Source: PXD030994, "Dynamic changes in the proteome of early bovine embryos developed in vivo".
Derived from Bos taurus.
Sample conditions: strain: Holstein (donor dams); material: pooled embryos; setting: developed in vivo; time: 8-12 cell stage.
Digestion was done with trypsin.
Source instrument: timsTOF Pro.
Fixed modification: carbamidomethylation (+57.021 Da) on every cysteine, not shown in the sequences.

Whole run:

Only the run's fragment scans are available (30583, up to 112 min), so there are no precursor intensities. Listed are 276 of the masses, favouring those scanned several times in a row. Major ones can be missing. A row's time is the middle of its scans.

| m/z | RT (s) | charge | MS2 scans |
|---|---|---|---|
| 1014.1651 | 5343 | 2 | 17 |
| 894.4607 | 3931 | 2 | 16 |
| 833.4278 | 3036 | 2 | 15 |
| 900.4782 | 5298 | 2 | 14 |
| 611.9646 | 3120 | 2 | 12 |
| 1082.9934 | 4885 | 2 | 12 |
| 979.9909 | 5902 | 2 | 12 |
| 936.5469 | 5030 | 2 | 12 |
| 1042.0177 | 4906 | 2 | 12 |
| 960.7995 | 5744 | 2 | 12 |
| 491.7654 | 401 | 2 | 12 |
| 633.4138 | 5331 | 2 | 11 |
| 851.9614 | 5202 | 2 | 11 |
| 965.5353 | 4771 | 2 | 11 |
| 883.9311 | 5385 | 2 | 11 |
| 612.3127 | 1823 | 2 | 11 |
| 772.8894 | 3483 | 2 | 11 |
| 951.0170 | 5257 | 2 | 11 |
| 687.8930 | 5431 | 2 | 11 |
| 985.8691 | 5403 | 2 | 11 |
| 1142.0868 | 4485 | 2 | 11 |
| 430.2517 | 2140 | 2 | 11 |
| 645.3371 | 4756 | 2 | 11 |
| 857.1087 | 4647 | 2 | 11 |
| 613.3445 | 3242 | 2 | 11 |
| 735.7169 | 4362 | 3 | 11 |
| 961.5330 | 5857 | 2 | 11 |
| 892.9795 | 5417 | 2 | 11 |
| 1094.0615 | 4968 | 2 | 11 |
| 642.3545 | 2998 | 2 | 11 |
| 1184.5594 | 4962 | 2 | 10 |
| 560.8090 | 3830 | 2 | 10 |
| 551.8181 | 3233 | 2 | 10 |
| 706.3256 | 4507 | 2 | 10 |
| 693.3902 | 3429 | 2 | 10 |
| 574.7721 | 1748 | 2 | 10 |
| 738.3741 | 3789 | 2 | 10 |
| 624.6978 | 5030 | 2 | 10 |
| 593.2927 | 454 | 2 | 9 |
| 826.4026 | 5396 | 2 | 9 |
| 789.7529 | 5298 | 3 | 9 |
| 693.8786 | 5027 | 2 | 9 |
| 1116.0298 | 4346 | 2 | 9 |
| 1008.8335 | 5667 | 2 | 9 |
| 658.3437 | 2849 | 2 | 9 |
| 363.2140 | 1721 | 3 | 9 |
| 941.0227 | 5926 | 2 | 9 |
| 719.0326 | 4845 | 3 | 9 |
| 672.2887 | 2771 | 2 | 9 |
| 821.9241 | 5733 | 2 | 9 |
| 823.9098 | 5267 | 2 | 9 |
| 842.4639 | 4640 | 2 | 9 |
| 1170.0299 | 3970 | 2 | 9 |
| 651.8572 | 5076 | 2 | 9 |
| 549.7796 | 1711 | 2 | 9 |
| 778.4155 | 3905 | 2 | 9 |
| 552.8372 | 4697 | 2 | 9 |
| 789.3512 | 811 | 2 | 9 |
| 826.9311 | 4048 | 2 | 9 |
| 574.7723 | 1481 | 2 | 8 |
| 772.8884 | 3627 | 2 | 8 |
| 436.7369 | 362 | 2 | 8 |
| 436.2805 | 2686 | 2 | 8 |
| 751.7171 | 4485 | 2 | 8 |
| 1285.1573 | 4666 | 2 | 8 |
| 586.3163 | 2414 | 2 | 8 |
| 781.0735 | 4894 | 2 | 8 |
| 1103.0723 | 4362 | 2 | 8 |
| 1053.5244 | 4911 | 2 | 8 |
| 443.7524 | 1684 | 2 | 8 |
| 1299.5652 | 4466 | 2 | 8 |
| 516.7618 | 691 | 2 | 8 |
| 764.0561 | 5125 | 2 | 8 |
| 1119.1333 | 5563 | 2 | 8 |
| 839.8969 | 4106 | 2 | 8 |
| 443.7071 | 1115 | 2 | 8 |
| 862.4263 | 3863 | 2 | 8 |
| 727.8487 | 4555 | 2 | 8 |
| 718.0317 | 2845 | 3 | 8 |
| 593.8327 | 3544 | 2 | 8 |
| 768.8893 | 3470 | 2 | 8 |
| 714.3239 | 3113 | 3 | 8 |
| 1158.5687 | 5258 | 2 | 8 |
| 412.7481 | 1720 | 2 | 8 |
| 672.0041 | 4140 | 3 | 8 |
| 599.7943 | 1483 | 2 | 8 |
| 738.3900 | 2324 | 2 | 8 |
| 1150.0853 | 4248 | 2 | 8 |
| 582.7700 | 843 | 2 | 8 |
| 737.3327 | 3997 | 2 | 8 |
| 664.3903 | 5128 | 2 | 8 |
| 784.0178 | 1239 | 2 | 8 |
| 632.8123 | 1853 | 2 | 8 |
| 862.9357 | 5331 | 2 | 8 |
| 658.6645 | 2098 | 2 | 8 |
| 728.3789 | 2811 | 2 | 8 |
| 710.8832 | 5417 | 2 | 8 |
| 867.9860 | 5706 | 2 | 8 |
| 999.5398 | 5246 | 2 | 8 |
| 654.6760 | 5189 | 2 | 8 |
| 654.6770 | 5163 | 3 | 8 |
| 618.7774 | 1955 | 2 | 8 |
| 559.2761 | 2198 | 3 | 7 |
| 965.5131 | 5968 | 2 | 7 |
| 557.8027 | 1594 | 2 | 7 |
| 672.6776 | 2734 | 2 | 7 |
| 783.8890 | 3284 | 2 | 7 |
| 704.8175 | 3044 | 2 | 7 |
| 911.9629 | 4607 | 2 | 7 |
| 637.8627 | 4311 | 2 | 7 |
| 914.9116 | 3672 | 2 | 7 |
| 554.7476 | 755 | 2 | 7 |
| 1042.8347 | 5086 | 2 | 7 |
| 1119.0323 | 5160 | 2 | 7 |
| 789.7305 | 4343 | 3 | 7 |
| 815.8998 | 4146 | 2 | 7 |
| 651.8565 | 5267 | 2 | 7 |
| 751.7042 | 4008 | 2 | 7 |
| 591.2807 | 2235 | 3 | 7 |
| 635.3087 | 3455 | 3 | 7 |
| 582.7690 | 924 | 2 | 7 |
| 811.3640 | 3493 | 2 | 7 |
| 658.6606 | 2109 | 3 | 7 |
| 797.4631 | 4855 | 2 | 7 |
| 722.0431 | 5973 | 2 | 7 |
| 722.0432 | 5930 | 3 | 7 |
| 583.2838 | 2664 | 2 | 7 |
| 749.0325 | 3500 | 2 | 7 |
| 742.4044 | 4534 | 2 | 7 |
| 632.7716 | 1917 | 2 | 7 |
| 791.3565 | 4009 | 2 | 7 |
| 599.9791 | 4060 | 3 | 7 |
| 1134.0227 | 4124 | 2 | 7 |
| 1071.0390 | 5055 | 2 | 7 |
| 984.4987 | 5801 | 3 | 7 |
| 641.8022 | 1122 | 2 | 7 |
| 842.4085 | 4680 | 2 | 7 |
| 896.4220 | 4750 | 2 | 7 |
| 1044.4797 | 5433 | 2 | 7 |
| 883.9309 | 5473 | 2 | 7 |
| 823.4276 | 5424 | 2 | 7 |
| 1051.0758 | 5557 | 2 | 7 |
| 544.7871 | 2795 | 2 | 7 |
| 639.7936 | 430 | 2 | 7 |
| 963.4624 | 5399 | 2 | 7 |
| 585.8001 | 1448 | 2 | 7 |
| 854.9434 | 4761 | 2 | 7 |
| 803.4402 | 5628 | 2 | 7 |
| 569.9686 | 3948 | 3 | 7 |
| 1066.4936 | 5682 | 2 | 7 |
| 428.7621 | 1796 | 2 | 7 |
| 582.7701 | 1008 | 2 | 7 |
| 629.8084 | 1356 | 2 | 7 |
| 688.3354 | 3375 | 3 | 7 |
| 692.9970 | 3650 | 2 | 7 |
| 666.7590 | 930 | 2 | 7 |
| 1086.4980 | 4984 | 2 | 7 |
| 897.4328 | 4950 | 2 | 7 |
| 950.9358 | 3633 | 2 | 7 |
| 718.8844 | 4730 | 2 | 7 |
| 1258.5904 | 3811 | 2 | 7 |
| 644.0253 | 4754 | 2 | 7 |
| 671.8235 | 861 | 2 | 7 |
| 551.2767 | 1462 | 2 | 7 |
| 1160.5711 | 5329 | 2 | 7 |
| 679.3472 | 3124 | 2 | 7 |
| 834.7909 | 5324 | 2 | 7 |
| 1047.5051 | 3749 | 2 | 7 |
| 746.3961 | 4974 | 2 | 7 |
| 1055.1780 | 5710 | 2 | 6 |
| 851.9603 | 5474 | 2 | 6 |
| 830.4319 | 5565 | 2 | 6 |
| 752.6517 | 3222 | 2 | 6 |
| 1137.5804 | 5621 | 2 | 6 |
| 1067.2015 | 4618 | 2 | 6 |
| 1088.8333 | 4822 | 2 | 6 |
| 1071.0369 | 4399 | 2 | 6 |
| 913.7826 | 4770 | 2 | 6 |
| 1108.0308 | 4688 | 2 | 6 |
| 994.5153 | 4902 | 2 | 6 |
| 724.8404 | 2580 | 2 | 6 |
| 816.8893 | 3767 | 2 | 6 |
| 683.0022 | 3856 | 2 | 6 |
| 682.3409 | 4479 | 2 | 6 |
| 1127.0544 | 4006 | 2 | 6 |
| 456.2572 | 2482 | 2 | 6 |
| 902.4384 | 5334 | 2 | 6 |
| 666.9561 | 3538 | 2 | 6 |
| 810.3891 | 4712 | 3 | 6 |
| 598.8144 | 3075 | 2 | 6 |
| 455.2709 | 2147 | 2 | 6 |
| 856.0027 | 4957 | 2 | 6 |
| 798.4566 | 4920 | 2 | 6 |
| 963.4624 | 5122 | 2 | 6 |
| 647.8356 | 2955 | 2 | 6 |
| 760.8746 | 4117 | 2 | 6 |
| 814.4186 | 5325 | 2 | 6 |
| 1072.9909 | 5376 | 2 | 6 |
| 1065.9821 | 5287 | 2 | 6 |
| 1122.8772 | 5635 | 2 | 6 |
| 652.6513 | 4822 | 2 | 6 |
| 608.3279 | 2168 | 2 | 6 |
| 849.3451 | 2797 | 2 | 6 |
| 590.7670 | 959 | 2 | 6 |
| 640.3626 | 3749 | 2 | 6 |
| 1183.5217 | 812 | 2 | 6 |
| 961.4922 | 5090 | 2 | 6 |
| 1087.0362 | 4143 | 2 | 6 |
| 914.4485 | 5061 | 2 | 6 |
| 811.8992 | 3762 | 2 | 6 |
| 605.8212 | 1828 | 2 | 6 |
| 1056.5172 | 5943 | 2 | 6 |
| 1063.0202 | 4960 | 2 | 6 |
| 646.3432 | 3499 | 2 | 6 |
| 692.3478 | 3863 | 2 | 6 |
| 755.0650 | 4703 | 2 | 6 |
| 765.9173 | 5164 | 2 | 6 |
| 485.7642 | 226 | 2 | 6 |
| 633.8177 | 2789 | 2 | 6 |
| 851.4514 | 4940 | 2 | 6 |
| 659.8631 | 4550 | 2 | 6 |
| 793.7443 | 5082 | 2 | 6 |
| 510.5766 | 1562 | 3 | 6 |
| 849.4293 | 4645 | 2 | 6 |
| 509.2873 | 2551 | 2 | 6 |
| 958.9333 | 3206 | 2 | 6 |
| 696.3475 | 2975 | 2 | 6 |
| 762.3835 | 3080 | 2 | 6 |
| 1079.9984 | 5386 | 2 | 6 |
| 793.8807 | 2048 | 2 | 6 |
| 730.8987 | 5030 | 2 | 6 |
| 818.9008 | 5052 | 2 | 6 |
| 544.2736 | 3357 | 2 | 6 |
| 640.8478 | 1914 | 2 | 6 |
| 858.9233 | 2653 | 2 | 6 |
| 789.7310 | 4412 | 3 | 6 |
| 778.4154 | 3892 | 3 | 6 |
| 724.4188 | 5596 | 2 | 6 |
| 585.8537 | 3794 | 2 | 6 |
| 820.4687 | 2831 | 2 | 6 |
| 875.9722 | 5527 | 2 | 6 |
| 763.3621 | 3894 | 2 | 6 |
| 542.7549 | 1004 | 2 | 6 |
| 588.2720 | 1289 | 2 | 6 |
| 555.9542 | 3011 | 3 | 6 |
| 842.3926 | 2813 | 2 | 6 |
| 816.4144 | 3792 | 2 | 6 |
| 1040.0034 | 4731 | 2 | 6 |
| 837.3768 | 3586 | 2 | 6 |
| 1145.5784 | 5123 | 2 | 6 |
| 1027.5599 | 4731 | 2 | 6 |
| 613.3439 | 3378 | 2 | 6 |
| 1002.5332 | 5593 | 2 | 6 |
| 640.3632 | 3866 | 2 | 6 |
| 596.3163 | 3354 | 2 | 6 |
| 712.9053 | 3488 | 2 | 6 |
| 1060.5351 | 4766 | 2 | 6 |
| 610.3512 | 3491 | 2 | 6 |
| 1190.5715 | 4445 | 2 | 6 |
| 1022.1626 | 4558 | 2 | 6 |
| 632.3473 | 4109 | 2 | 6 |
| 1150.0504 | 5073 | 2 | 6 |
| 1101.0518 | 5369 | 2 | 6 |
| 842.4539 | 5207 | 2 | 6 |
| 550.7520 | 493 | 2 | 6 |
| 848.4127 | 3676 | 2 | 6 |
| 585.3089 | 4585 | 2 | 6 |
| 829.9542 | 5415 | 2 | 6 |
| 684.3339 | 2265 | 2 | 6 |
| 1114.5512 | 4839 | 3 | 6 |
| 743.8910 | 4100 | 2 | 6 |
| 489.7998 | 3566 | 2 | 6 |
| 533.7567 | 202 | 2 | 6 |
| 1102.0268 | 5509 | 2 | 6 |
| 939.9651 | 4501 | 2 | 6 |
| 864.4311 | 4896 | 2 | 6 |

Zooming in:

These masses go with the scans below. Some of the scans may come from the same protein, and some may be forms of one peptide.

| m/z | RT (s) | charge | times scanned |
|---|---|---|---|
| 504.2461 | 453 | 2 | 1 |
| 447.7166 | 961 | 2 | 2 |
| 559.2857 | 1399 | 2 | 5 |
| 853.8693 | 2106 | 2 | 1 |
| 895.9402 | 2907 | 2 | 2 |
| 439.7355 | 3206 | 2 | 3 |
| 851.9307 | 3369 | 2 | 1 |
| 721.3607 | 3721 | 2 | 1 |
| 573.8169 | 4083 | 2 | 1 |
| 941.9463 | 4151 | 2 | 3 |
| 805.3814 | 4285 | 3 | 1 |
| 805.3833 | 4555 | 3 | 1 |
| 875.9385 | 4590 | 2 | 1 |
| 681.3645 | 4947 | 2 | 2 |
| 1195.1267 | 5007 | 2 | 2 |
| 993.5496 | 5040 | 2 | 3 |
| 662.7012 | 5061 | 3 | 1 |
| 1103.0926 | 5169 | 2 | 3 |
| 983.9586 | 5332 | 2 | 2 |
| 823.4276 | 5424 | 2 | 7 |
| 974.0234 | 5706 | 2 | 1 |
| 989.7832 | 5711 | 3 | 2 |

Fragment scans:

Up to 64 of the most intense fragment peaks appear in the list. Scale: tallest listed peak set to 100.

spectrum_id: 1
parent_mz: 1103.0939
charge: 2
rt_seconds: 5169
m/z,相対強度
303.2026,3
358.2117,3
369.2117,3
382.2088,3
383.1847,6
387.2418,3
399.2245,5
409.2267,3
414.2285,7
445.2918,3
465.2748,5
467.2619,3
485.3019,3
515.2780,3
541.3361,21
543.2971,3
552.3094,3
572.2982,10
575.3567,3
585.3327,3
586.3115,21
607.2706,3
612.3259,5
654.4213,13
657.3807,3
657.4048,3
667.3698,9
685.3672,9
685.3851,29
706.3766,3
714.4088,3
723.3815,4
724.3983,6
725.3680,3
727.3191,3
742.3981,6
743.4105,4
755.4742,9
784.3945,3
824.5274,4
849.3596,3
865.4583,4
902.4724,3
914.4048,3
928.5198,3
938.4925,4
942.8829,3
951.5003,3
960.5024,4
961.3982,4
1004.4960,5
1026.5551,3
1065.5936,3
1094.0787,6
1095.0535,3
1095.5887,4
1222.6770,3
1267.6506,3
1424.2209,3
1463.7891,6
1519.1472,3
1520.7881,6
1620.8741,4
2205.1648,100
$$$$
Peptide call: LTAQTAVGPVSDFYTLPVGIR - 99%
Protein: Beta-glucuronidase (GUSB, A3KMY8)
Annotated peaks: 541.3361 = y5; 654.4213 = y6; 755.4742 = y7; 1065.5936 = y9; 1267.6506 = y11; 1520.7881 = y14; 960.5024 = y18++; 414.2285 = b4; 515.2780 = b5; 586.3115 = b6; 685.3851 = b7; 742.3981 = b8; 723.3815 = y13-H2O++; 951.5003 = y18-H2O++; 667.3698 = b7-H2O; 725.3680 = b8-NH3; 657.3807 = a7; 714.4088 = a8; 1094.0787 = precursor-H2O++; 2205.1648 = precursor

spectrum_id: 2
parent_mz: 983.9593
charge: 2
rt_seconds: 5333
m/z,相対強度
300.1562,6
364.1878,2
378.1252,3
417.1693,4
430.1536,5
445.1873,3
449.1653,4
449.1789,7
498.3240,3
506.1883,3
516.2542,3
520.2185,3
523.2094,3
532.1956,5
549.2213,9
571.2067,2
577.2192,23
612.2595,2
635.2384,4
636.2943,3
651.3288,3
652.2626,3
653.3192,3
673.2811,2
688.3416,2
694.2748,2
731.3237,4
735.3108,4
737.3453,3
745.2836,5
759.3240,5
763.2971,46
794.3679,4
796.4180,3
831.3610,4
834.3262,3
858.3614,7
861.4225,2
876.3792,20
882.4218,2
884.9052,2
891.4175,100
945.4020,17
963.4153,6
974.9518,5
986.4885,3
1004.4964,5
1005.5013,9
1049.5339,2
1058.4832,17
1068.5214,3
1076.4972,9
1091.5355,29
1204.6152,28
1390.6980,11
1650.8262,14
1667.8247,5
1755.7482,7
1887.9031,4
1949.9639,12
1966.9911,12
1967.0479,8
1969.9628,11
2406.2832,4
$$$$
Peptide call: DAQDFWISLPGTLCSEK - 99%
Protein: Glypican-1 (GPC1, G3X745)
Annotated peaks: 523.2094 = y4; 636.2943 = y5; 737.3453 = y6; 794.3679 = y7; 891.4175 = y8; 1004.4964 = y9; 1091.5355 = y10; 1204.6152 = y11; 1390.6980 = y12; 430.1536 = b4; 577.2192 = b5; 763.2971 = b6; 876.3792 = b7; 963.4153 = b8; 1076.4972 = b9; 506.1883 = y4-NH3; 986.4885 = y9-H2O; 882.4218 = y15-NH3++; 745.2836 = b6-H2O; 858.3614 = b7-H2O; 945.4020 = b8-H2O; 1058.4832 = b9-H2O; 974.9518 = precursor-H2O++; 449.1789 = DFW internal

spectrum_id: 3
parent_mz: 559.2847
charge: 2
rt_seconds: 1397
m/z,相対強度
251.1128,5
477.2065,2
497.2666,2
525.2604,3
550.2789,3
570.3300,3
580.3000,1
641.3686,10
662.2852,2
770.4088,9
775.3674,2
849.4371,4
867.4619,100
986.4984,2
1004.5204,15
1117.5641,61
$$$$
Peptide call: (ac)-AHPEANLPAR - 99%
Protein: Transducin-like enhancer protein 6 (TLE6, A0AAA9ST08)
Annotated peaks: 570.3300 = y5; 641.3686 = y6; 770.4088 = y7; 867.4619 = y8; 1004.5204 = y9; 251.1128 = b2; 477.2065 = b4; 662.2852 = b6; 775.3674 = b7; 550.2789 = precursor-H2O++; 1117.5641 = precursor; 525.2604 = PEANL internal

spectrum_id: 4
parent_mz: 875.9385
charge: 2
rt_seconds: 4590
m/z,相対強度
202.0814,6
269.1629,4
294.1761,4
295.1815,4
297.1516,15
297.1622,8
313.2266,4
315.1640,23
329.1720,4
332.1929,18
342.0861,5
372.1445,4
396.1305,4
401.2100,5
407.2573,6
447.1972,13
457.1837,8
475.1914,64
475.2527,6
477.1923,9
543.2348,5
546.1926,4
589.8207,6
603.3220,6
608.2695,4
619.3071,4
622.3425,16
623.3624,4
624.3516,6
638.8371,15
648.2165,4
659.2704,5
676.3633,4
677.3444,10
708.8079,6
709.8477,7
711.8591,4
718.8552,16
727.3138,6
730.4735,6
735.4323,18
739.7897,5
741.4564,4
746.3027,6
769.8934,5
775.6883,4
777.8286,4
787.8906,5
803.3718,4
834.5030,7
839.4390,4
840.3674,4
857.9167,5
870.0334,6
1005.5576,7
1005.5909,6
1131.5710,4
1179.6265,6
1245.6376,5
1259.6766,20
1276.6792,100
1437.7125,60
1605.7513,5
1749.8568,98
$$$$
Peptide call: NSLCPSSGNVITNLFK - 99%
Protein: CD81 antigen (CD81, Q3ZCD0)
Annotated peaks: 294.1761 = y2; 407.2573 = y3; 622.3425 = y5; 735.4323 = y6; 834.5030 = y7; 1005.5576 = y9; 1179.6265 = y11; 1276.6792 = y12; 638.8371 = y12++; 718.8552 = y13++; 202.0814 = b2; 315.1640 = b3; 475.1914 = b4; 659.2704 = b6; 746.3027 = b7; 1259.6766 = y12-NH3; 709.8477 = y13-H2O++; 297.1516 = b3-H2O; 457.1837 = b4-H2O; 447.1972 = a4

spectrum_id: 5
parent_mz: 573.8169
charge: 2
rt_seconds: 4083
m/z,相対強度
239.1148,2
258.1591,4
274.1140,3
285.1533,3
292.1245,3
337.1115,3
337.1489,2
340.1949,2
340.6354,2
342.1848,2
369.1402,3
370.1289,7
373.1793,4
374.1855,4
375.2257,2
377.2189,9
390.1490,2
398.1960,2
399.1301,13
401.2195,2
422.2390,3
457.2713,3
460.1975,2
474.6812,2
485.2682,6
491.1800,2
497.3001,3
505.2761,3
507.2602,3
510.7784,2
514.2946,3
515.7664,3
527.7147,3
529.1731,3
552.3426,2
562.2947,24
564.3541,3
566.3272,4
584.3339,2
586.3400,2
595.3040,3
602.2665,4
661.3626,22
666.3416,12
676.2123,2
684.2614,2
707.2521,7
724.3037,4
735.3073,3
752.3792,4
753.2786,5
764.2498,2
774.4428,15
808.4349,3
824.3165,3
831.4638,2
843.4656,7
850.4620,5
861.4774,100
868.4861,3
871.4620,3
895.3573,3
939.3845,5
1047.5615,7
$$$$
Peptide call: VWSLVGQVMK - 99%
Protein: Transducin-like enhancer protein 6 (TLE6, A0AAA9ST08)
Annotated peaks: 377.2189 = y3; 505.2761 = y4; 562.2947 = y5; 661.3626 = y6; 774.4428 = y7; 861.4774 = y8; 1047.5615 = y9; 373.1793 = b3; 843.4656 = y8-H2O; 422.2390 = y8-H2O++; 515.7664 = y9-NH3++; 258.1591 = a2; 274.1140 = WS internal; 285.1533 = VGQ internal

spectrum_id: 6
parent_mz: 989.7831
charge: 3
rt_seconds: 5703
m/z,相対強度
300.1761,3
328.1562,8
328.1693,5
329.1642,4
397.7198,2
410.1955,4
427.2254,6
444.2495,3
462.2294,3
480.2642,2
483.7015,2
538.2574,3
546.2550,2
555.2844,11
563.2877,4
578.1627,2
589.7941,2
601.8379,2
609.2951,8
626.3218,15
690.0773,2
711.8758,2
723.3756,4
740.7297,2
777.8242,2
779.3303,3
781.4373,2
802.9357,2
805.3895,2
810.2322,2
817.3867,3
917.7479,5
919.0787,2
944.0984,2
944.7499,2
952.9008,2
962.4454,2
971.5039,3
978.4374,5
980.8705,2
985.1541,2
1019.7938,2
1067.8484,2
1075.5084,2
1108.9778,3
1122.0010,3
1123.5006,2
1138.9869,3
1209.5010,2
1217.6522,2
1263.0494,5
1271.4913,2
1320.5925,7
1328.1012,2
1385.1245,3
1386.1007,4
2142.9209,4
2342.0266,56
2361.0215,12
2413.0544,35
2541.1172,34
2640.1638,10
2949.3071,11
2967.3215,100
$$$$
Peptide call: AQQVQAPVELFSDWLM(ox)TGHACEFMR - 50%; AQQVQAPVELFSDWLMTGHACEFM(ox)R - 40%
Same sequence; the site is what is uncertain.
Protein: Protein-arginine deiminase (PADI6, A0AAA9TGP5)
Annotated peaks, assuming the first: 777.8242 = y12++; 2342.0266 = y19; 2413.0544 = y20; 2541.1172 = y21; 2640.1638 = y22; 1320.5925 = y22++; 328.1562 = b3; 427.2254 = b4; 555.2844 = b5; 626.3218 = b6; 723.3756 = b7; 410.1955 = b4-NH3; 538.2574 = b5-NH3; 609.2951 = b6-NH3; 2967.3215 = precursor

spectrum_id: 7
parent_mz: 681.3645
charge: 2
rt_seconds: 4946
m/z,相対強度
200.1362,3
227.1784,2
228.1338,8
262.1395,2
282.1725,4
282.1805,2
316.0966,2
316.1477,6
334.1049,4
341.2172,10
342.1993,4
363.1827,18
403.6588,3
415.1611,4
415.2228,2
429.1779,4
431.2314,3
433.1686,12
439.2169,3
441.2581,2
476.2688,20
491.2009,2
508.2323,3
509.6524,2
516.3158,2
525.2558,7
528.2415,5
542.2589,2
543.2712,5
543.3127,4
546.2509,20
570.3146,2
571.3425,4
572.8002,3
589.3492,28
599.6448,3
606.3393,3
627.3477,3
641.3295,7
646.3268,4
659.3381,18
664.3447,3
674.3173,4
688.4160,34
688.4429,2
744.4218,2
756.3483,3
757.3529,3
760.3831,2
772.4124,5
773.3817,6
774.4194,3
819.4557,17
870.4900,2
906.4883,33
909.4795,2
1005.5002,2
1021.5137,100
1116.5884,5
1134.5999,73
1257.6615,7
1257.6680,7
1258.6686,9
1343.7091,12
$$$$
Peptide call: NLLDSMVLITDK - 99%
Protein: Glypican-1 (GPC1, G3X745)
Annotated peaks: 262.1395 = y2; 363.1827 = y3; 476.2688 = y4; 589.3492 = y5; 688.4160 = y6; 819.4557 = y7; 906.4883 = y8; 1021.5137 = y9; 1134.5999 = y10; 228.1338 = b2; 341.2172 = b3; 543.2712 = b5; 674.3173 = b6; 773.3817 = b7; 571.3425 = y5-H2O; 1116.5884 = y10-H2O; 439.2169 = b4-NH3; 525.2558 = b5-H2O; 756.3483 = b7-NH3; 200.1362 = a2; 316.1477 = LDS internal; 334.1049 = DSM internal; 342.1993 = LLD internal; 431.2314 = SMVL internal; 433.1686 = DSMV internal

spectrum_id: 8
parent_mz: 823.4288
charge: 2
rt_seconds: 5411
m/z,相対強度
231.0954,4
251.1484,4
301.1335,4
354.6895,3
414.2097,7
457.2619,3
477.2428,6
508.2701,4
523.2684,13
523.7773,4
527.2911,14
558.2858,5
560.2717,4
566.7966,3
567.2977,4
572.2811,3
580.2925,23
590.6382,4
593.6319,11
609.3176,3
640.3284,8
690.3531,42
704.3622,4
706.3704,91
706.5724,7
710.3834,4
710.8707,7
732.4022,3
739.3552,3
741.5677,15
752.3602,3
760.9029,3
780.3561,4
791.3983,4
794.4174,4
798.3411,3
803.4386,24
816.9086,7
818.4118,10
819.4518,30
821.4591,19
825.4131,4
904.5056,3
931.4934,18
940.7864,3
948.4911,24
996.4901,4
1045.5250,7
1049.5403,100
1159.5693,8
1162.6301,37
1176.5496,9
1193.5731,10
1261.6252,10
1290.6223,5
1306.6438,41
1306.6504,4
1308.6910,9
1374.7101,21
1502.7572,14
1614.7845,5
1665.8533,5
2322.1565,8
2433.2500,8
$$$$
Peptide call: not identified

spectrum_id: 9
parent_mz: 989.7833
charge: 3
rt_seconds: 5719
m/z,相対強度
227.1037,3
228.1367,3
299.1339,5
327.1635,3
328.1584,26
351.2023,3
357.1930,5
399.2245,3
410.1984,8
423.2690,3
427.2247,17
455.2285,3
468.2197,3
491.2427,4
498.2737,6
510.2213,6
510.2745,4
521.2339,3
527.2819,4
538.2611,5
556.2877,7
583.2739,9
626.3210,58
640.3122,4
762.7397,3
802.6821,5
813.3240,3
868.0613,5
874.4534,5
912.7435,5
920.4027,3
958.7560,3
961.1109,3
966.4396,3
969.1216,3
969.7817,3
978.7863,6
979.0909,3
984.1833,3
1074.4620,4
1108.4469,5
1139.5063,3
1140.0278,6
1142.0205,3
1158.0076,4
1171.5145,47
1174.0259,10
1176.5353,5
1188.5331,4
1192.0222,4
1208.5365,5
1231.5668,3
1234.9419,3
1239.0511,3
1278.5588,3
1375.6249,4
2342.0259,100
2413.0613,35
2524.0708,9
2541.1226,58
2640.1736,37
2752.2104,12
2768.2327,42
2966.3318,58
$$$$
Peptide call: AQQVQAPVELFSDWLM(ox)TGHACEFMR - 90%
Protein: Protein-arginine deiminase (PADI6, A0AAA9TGP5)
Annotated peaks: 813.3240 = y6; 1108.4469 = y9; 2342.0259 = y19; 1171.5145 = y19++; 2413.0613 = y20; 2541.1226 = y21; 2640.1736 = y22; 2768.2327 = y23; 328.1584 = b3; 427.2247 = b4; 626.3210 = b6; 1139.5063 = y19-CH4SO++; 2524.0708 = y21-NH3; 1375.6249 = y23-H2O++; 410.1984 = b4-NH3; 538.2611 = b5-NH3

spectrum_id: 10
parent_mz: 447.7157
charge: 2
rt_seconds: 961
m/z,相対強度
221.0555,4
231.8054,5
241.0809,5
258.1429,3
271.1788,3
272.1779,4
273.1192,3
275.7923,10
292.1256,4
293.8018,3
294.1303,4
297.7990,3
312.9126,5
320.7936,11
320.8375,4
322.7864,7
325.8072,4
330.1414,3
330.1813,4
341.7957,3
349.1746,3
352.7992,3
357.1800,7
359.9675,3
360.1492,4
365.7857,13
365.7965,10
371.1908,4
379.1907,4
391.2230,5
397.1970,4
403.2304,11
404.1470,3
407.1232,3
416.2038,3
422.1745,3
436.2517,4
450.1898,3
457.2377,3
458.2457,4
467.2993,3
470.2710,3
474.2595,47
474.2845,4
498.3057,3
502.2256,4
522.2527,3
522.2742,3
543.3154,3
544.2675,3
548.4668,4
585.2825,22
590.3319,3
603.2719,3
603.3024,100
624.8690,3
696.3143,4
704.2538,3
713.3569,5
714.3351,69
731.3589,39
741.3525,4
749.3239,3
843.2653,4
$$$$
Peptide call: YQEALDR - 98%
Protein: Transducin-like enhancer protein 6 (TLE6, A0AAA9ST08)
Annotated peaks: 474.2595 = y4; 603.3024 = y5; 731.3589 = y6; 292.1256 = b2; 273.1192 = y2-NH3; 457.2377 = y4-NH3; 714.3351 = y6-NH3; 357.1800 = y6-H2O++

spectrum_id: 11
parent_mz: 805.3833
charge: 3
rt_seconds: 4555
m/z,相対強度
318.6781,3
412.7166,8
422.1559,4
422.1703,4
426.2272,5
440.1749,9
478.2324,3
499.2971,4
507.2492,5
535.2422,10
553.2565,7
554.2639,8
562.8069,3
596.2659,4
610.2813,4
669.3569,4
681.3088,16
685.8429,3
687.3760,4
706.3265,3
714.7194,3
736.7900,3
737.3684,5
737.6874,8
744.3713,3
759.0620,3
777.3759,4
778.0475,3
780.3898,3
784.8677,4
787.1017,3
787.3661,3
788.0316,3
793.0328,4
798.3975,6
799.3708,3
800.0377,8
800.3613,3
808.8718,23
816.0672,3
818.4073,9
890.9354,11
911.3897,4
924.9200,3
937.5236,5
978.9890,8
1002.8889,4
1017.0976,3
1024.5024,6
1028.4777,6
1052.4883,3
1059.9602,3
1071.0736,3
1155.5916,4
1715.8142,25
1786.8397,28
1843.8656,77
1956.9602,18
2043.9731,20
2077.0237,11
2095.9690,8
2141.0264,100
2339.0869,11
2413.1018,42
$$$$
Peptide call: EGSPSLGAVGQEM(ox)LSHMAQELAR - 99%
Protein: Transducin-like enhancer protein 6 (TLE6, A0AAA9ST08)
Annotated peaks: 687.3760 = y6; 818.4073 = y7; 1155.5916 = y10; 808.8718 = y14++; 1715.8142 = y15; 1786.8397 = y16; 1843.8656 = y17; 1956.9602 = y18; 978.9890 = y18++; 2043.9731 = y19; 2141.0264 = y20; 798.3975 = b9; 1028.4777 = b20++; 669.3569 = y6-H2O; 1024.5024 = y9-H2O; 800.3613 = y14-NH3++; 440.1749 = b5-H2O; 553.2565 = b6-H2O; 610.2813 = b7-H2O; 681.3088 = b8-H2O; 780.3898 = b9-H2O; 799.3708 = precursor-H2O+++

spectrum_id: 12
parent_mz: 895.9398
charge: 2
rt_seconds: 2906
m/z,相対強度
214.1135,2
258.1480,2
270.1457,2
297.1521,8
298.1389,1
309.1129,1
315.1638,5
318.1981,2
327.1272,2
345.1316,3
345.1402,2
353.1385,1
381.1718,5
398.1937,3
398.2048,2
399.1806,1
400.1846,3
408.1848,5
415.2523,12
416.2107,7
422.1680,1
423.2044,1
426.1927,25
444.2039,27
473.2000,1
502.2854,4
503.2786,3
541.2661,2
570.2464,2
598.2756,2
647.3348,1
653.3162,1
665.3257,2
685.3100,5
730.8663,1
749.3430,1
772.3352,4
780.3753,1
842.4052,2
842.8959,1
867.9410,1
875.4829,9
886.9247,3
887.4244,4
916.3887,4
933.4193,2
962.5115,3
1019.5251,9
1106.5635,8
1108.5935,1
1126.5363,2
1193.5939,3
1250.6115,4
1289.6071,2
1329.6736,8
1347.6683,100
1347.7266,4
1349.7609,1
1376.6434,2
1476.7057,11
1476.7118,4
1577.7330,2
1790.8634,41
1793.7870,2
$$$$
Peptide call: WKEPGPGGPQNLSGPGGR - 90%
Protein: Nonsense-mediated mRNA decay factor SMG9 (SMG9, Q2YDD2)
Annotated peaks: 1193.5939 = y13; 1250.6115 = y14; 1347.6683 = y15; 1476.7118 = y16; 541.2661 = b4; 780.3753 = b16++; 1329.6736 = y15-H2O; 665.3257 = y15-H2O++; 886.9247 = precursor-H2O++; 887.4244 = precursor-NH3++; 297.1521 = NLS-H2O internal; 315.1638 = NLS internal; 381.1718 = EPGP internal

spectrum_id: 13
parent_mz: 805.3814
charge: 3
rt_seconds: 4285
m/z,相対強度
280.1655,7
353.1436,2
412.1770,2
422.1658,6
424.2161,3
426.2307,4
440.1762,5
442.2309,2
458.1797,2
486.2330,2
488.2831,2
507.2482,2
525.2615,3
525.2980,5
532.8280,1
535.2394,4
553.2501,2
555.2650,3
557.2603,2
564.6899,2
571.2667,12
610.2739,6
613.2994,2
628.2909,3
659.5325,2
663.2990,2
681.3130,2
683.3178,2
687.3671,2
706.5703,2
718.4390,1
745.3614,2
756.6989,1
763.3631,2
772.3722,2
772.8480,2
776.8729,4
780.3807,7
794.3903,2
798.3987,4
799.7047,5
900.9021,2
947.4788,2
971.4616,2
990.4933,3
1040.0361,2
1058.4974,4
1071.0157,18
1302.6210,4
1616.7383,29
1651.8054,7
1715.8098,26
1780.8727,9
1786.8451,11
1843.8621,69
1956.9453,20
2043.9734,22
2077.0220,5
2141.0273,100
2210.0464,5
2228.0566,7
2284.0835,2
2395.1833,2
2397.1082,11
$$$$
The same precursor as scan 11, but 4 min earlier. A modification may sit on another residue here, which would move the fragments between the two sites. Recurring here: scan 11's b9, y6, y15, y16, y17, y18, y19 and y20.
Peptide call: EGSPSLGAVGQEMLSHM(ox)AQELAR - 99%
Protein: Transducin-like enhancer protein 6 (TLE6, A0AAA9ST08)
Annotated peaks: 488.2831 = y4; 687.3671 = y6; 971.4616 = y8; 486.2330 = y8++; 1058.4974 = y9; 1302.6210 = y11; 1616.7383 = y14; 1715.8098 = y15; 1786.8451 = y16; 1843.8621 = y17; 1956.9453 = y18; 2043.9734 = y19; 2141.0273 = y20; 1071.0157 = y20++; 2228.0566 = y21; 458.1797 = b5; 571.2667 = b6; 628.2909 = b7; 798.3987 = b9; 1651.8054 = y15-CH4SO; 2077.0220 = y20-CH4SO; 2210.0464 = y21-H2O; 353.1436 = b4-H2O; 440.1762 = b5-H2O; 553.2501 = b6-H2O; 610.2739 = b7-H2O; 681.3130 = b8-H2O; 780.3807 = b9-H2O; 799.7047 = precursor-NH3+++; 426.2307 = PSLGA internal; 525.2980 = PSLGAV internal

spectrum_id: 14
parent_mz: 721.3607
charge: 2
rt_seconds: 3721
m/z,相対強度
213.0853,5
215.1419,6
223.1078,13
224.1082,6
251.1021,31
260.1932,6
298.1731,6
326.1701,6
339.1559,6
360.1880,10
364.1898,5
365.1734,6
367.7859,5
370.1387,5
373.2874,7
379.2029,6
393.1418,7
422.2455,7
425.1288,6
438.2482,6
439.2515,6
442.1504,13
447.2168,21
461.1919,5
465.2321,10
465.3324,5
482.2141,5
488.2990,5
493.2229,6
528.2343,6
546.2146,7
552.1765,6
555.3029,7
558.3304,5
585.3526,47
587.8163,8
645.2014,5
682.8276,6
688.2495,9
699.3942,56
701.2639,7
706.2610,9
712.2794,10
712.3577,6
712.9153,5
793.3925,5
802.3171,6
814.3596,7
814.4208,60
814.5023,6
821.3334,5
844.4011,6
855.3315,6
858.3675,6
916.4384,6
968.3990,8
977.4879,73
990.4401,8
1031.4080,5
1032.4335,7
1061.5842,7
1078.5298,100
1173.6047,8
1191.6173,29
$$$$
Peptide call: SYLTYDNPDILK - 99%
Protein: Pikachurin (EGFLAM, A3KN33)
Annotated peaks: 260.1932 = y2; 373.2874 = y3; 488.2990 = y4; 585.3526 = y5; 699.3942 = y6; 814.4208 = y7; 977.4879 = y8; 1078.5298 = y9; 1191.6173 = y10; 251.1021 = b2; 364.1898 = b3; 465.2321 = b4; 1173.6047 = y10-H2O; 447.2168 = b4-H2O; 223.1078 = a2; 712.3577 = precursor-H2O++; 213.0853 = PD internal; 326.1701 = PDI internal; 439.2515 = PDIL internal; 442.1504 = DNPD internal; 493.2229 = LTYD internal

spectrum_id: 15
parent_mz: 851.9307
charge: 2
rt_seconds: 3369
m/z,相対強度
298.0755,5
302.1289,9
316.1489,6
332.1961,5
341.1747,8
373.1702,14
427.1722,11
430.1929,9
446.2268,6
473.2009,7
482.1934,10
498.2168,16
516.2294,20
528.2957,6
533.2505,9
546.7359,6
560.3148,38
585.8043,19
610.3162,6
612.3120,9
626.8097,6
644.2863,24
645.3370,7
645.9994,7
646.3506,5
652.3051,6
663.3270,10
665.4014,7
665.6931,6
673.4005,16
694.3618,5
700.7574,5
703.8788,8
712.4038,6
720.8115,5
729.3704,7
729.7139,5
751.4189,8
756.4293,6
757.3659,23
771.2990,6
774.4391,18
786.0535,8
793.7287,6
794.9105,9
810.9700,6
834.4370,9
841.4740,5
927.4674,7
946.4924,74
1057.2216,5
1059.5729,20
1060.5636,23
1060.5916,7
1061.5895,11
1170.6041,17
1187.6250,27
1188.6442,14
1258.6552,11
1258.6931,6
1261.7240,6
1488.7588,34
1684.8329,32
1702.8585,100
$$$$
Peptide call: DVTEAQIGDTLYLHK - 99%
Protein: Translation factor GUF1, mitochondrial (GUF1, A6QLJ3)
Annotated peaks: 560.3148 = y4; 673.4005 = y5; 774.4391 = y6; 946.4924 = y8; 1059.5729 = y9; 1187.6250 = y10; 1258.6931 = y11; 694.3618 = y12++; 1488.7588 = y13; 316.1489 = b3; 516.2294 = b5; 644.2863 = b6; 757.3659 = b7; 756.4293 = y6-H2O; 1170.6041 = y10-NH3; 585.8043 = y10-NH3++; 427.1722 = b4-H2O; 498.2168 = b5-H2O; 729.3704 = a7; 1702.8585 = precursor; 430.1929 = TEAQ internal

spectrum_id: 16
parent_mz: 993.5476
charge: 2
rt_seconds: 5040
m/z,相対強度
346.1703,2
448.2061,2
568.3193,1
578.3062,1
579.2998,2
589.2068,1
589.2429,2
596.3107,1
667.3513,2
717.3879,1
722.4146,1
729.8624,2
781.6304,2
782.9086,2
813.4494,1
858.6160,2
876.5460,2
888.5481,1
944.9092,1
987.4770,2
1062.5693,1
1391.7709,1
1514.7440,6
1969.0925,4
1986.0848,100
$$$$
Peptide call: FPTHLATQVDLAYGLVLK - 90%
Protein: Transducin-like enhancer protein 6 (TLE6, A0AAA9ST08)
Annotated peaks: 876.5460 = y8; 346.1703 = b3; 596.3107 = b5; 667.3513 = b6; 1514.7440 = b14; 578.3062 = b5-H2O; 568.3193 = a5; 1986.0848 = precursor

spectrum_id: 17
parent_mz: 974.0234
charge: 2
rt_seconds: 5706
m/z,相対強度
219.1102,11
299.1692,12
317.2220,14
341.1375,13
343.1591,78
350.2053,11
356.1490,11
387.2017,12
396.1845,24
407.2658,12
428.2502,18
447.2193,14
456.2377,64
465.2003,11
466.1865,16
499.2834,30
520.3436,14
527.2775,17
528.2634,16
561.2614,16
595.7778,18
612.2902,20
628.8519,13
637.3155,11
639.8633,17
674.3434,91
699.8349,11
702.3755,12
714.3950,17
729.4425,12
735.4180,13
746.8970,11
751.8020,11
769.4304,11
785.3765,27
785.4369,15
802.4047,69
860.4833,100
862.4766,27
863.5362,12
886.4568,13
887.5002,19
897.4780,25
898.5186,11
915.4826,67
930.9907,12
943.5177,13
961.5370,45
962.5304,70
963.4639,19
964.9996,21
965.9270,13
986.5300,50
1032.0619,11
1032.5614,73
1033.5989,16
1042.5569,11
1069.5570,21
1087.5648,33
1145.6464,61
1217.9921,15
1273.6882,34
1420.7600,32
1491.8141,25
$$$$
Peptide call: GGLDLAFQLATPNEIFIK - 99%
Protein: Ufm1-specific protease 2 (UFSP2, E1BK69)
Annotated peaks: 407.2658 = y3; 520.3436 = y4; 860.4833 = y7; 961.5370 = y8; 1032.5614 = y9; 1145.6464 = y10; 1273.6882 = y11; 1420.7600 = y12; 1491.8141 = y13; 343.1591 = b4; 456.2377 = b5; 527.2775 = b6; 674.3434 = b7; 802.4047 = b8; 915.4826 = b9; 986.5300 = b10; 1087.5648 = b11; 943.5177 = y8-H2O; 628.8519 = y11-NH3++; 702.3755 = y12-NH3++; 785.3765 = b8-NH3; 897.4780 = b9-H2O; 1069.5570 = b11-H2O; 499.2834 = a6; 964.9996 = precursor-H2O++; 219.1102 = AF internal; 447.2193 = DLAF internal

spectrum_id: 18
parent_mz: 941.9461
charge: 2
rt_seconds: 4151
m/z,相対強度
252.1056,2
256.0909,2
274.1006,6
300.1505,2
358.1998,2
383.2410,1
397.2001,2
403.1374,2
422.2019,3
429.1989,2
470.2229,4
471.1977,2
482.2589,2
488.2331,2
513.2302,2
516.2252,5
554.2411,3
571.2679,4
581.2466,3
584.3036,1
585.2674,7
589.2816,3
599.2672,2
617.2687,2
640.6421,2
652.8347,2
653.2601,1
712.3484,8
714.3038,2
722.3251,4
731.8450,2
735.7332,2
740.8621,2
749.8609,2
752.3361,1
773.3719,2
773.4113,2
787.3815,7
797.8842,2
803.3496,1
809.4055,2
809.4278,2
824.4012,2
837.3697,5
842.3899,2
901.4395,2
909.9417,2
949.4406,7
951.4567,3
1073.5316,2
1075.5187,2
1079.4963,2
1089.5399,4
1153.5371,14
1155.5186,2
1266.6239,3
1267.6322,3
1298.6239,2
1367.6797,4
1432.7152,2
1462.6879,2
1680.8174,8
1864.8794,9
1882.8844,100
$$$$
Peptide call: SDALETLGFLNHYQM(ox)K - 99%
Protein: Heterogeneous nuclear ribonucleoprotein L (HNRNPL, A0AAA9T365)
Annotated peaks: 422.2019 = y3; 585.2674 = y4; 722.3251 = y5; 949.4406 = y7; 1153.5371 = y9; 1266.6239 = y10; 1367.6797 = y11; 1680.8174 = y14; 274.1006 = b3; 516.2252 = b5; 617.2687 = b6; 787.3815 = b8; 1298.6239 = b12; 1079.4963 = y8-NH3; 1089.5399 = y9-CH4SO; 1432.7152 = y12-CH4SO; 256.0909 = b3-H2O; 599.2672 = b6-H2O; 712.3484 = b7-H2O; 488.2331 = a5; 589.2816 = a6; 909.9417 = precursor-CH4SO++; 1882.8844 = precursor; 300.1505 = DAL internal; 1267.6322 = y10 isotope

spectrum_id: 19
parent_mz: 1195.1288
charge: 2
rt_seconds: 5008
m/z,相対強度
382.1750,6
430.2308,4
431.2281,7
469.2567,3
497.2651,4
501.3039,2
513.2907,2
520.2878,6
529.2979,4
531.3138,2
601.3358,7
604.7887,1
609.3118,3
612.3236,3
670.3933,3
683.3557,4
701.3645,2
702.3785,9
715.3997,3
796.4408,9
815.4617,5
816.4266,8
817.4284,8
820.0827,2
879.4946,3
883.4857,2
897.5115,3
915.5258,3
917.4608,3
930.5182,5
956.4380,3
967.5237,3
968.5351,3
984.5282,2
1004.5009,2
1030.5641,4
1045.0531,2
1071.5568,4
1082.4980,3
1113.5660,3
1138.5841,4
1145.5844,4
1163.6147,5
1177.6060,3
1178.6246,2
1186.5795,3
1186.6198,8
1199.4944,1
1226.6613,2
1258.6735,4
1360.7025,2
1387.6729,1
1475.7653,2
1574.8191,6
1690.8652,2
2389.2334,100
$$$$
Peptide call: LSTQVATLTSELDTLNTAVQQR - 99%
Protein: Nuclear mitotic apparatus protein 1 (NUMA1, A0ABI0P0E9)
Annotated peaks: 431.2281 = y3; 601.3358 = y5; 702.3785 = y6; 816.4266 = y7; 1030.5641 = y9; 1145.5844 = y10; 1258.6735 = y11; 1138.5841 = y21++; 430.2308 = b4; 529.2979 = b5; 915.5258 = b9; 683.3557 = b7-H2O; 796.4408 = b8-H2O; 897.5115 = b9-H2O; 984.5282 = b10-H2O; 1113.5660 = b11-H2O; 1226.6613 = b12-H2O; 501.3039 = a5; 1186.6198 = precursor-NH3++; 2389.2334 = precursor; 817.4284 = y7 isotope

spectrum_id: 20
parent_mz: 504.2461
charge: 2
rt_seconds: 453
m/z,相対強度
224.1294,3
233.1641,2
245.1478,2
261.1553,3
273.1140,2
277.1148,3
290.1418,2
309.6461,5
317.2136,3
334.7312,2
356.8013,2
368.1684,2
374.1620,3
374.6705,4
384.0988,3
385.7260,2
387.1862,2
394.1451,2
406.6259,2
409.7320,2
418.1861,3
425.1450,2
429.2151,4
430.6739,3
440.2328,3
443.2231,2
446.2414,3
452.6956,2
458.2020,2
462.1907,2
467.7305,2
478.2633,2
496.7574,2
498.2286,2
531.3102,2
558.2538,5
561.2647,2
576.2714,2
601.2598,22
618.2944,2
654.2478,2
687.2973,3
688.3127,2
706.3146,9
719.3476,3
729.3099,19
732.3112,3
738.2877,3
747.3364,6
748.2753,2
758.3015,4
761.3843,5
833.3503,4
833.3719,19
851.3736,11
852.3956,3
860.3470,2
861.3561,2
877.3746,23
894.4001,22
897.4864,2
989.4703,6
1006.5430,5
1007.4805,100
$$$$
Peptide call: LFEGDRDR - 99%
Protein: Glucose-6-phosphate isomerase (GPI, Q3ZBD7)
Annotated peaks: 290.1418 = y2; 446.2414 = y3; 561.2647 = y4; 618.2944 = y5; 309.6461 = y5++; 747.3364 = y6; 374.1620 = y6++; 894.4001 = y7; 261.1553 = b2; 833.3719 = b7; 273.1140 = y2-NH3; 601.2598 = y5-NH3; 729.3099 = y6-H2O; 877.3746 = y7-NH3; 429.2151 = b4-H2O; 233.1641 = a2; 1007.4805 = precursor

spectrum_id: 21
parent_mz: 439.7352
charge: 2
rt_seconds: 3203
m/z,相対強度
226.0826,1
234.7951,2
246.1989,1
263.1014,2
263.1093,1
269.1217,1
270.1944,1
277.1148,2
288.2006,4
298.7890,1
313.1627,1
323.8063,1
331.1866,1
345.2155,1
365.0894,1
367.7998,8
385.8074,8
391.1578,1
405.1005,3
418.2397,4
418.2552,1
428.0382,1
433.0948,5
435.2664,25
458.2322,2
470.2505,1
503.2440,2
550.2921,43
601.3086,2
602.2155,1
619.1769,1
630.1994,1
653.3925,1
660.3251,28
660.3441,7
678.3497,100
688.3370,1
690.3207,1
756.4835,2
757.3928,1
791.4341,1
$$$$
Peptide call: SLQDFLR - 99%
Protein: Protein-arginine deiminase (PADI6, A0AAA9TGP5)
Annotated peaks: 288.2006 = y2; 435.2664 = y3; 550.2921 = y4; 678.3497 = y5; 791.4341 = y6; 418.2397 = y3-NH3; 660.3441 = y5-H2O; 263.1014 = DF internal; 391.1578 = QDF internal

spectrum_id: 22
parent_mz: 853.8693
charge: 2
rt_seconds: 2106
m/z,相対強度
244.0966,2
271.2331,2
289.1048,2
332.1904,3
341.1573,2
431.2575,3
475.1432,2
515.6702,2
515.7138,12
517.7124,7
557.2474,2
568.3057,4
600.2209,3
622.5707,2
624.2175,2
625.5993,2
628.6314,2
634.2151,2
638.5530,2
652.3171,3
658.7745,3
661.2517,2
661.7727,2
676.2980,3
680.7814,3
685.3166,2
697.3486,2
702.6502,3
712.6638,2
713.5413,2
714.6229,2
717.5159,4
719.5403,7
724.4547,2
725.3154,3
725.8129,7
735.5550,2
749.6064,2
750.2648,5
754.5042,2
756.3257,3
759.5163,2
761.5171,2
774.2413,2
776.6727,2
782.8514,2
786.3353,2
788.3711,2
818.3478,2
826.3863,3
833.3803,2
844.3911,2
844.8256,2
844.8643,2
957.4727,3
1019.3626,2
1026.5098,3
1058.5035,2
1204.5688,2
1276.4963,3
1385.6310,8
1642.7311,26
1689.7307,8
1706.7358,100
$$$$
Peptide call: AWTEM(ox)DIM(ox)EHVGQK - 90%
Protein: Bone morphogenetic protein 15 (BMP15, Q6PX77)
Annotated peaks: 332.1904 = y3; 431.2575 = y4; 844.3911 = y7; 957.4727 = y8; 725.3154 = y12++; 818.3478 = y13++; 750.2648 = b6; 1276.4963 = b10; 826.3863 = y7-H2O; 1385.6310 = y12-CH4SO; 341.1573 = b3-H2O; 844.8643 = precursor-H2O++; 1706.7358 = precursor

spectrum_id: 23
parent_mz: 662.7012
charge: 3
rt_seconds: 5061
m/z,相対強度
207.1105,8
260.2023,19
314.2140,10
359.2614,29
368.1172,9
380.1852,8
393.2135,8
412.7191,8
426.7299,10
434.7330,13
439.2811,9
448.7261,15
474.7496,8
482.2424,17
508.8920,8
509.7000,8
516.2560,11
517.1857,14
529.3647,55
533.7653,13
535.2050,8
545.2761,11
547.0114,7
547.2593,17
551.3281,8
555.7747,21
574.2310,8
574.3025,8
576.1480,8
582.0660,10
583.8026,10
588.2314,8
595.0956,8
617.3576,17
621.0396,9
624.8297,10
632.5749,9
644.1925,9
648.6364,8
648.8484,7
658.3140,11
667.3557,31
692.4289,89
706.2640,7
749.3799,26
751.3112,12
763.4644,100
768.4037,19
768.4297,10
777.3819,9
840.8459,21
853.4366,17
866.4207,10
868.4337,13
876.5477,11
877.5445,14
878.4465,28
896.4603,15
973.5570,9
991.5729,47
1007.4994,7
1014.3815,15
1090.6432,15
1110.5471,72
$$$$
Peptide call: FPTHLATQVDLAYGLVLK - 99%
Protein: Transducin-like enhancer protein 6 (TLE6, A0AAA9ST08)
Annotated peaks: 359.2614 = y3; 529.3647 = y5; 692.4289 = y6; 763.4644 = y7; 876.5477 = y8; 991.5729 = y9; 1090.6432 = y10; 667.3557 = b6; 768.4037 = b7; 896.4603 = b8; 448.7261 = b8++; 1110.5471 = b10; 555.7747 = b10++; 973.5570 = y9-H2O; 878.4465 = b8-H2O; 547.2593 = b10-NH3++

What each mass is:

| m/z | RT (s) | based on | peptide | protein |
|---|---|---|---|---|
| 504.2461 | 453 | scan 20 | LFEGDRDR | GPI |
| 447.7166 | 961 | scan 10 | YQEALDR | TLE6 |
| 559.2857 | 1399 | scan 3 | (ac)-AHPEANLPAR | TLE6 |
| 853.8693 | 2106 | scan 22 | AWTEM(ox)DIM(ox)EHVGQK | BMP15 |
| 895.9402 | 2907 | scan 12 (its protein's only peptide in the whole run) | WKEPGPGGPQNLSGPGGR | SMG9 (rests on one peptide) |
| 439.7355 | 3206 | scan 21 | SLQDFLR | PADI6 |
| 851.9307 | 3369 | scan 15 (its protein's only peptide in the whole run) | DVTEAQIGDTLYLHK | GUF1 (rests on one peptide) |
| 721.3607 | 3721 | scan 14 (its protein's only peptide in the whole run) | SYLTYDNPDILK | EGFLAM (rests on one peptide) |
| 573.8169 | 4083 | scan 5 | VWSLVGQVMK | TLE6 |
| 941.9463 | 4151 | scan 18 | SDALETLGFLNHYQM(ox)K | HNRNPL |
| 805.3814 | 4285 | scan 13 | EGSPSLGAVGQEMLSHM(ox)AQELAR | TLE6 |
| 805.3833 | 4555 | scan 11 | EGSPSLGAVGQEM(ox)LSHMAQELAR | TLE6 |
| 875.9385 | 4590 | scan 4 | NSLCPSSGNVITNLFK | CD81 |
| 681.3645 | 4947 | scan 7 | NLLDSMVLITDK | GPC1 |
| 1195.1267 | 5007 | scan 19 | LSTQVATLTSELDTLNTAVQQR | NUMA1 |
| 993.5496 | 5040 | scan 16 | FPTHLATQVDLAYGLVLK | TLE6 |
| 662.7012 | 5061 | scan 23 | FPTHLATQVDLAYGLVLK | TLE6 |
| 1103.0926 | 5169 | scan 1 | LTAQTAVGPVSDFYTLPVGIR | GUSB |
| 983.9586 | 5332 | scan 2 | DAQDFWISLPGTLCSEK | GPC1 |
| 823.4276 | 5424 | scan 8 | unassigned | - |
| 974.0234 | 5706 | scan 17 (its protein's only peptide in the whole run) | GGLDLAFQLATPNEIFIK | UFSP2 (rests on one peptide) |
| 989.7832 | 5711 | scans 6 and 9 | AQQVQAPVELFSDWLM(ox)TGHACEFMR | PADI6 |

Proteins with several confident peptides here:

- Scans 2 and 7: 2 peptides of Glypican-1 (GPC1, G3X745). These scans cover residues 292-303 and 388-404 of its 559 residues.
- Scans 3, 5, 10, 11, 13, 16 and 23: 5 peptides of Transducin-like enhancer protein 6 (TLE6, A0AAA9ST08). These scans cover residues 2-11, 13-19, 27-44, 248-270 and 343-352 of its 604 residues.
- Scans 6, 9 and 21: 2 peptides of Protein-arginine deiminase (PADI6, A0AAA9TGP5). These scans cover residues 449-480 of its 688 residues.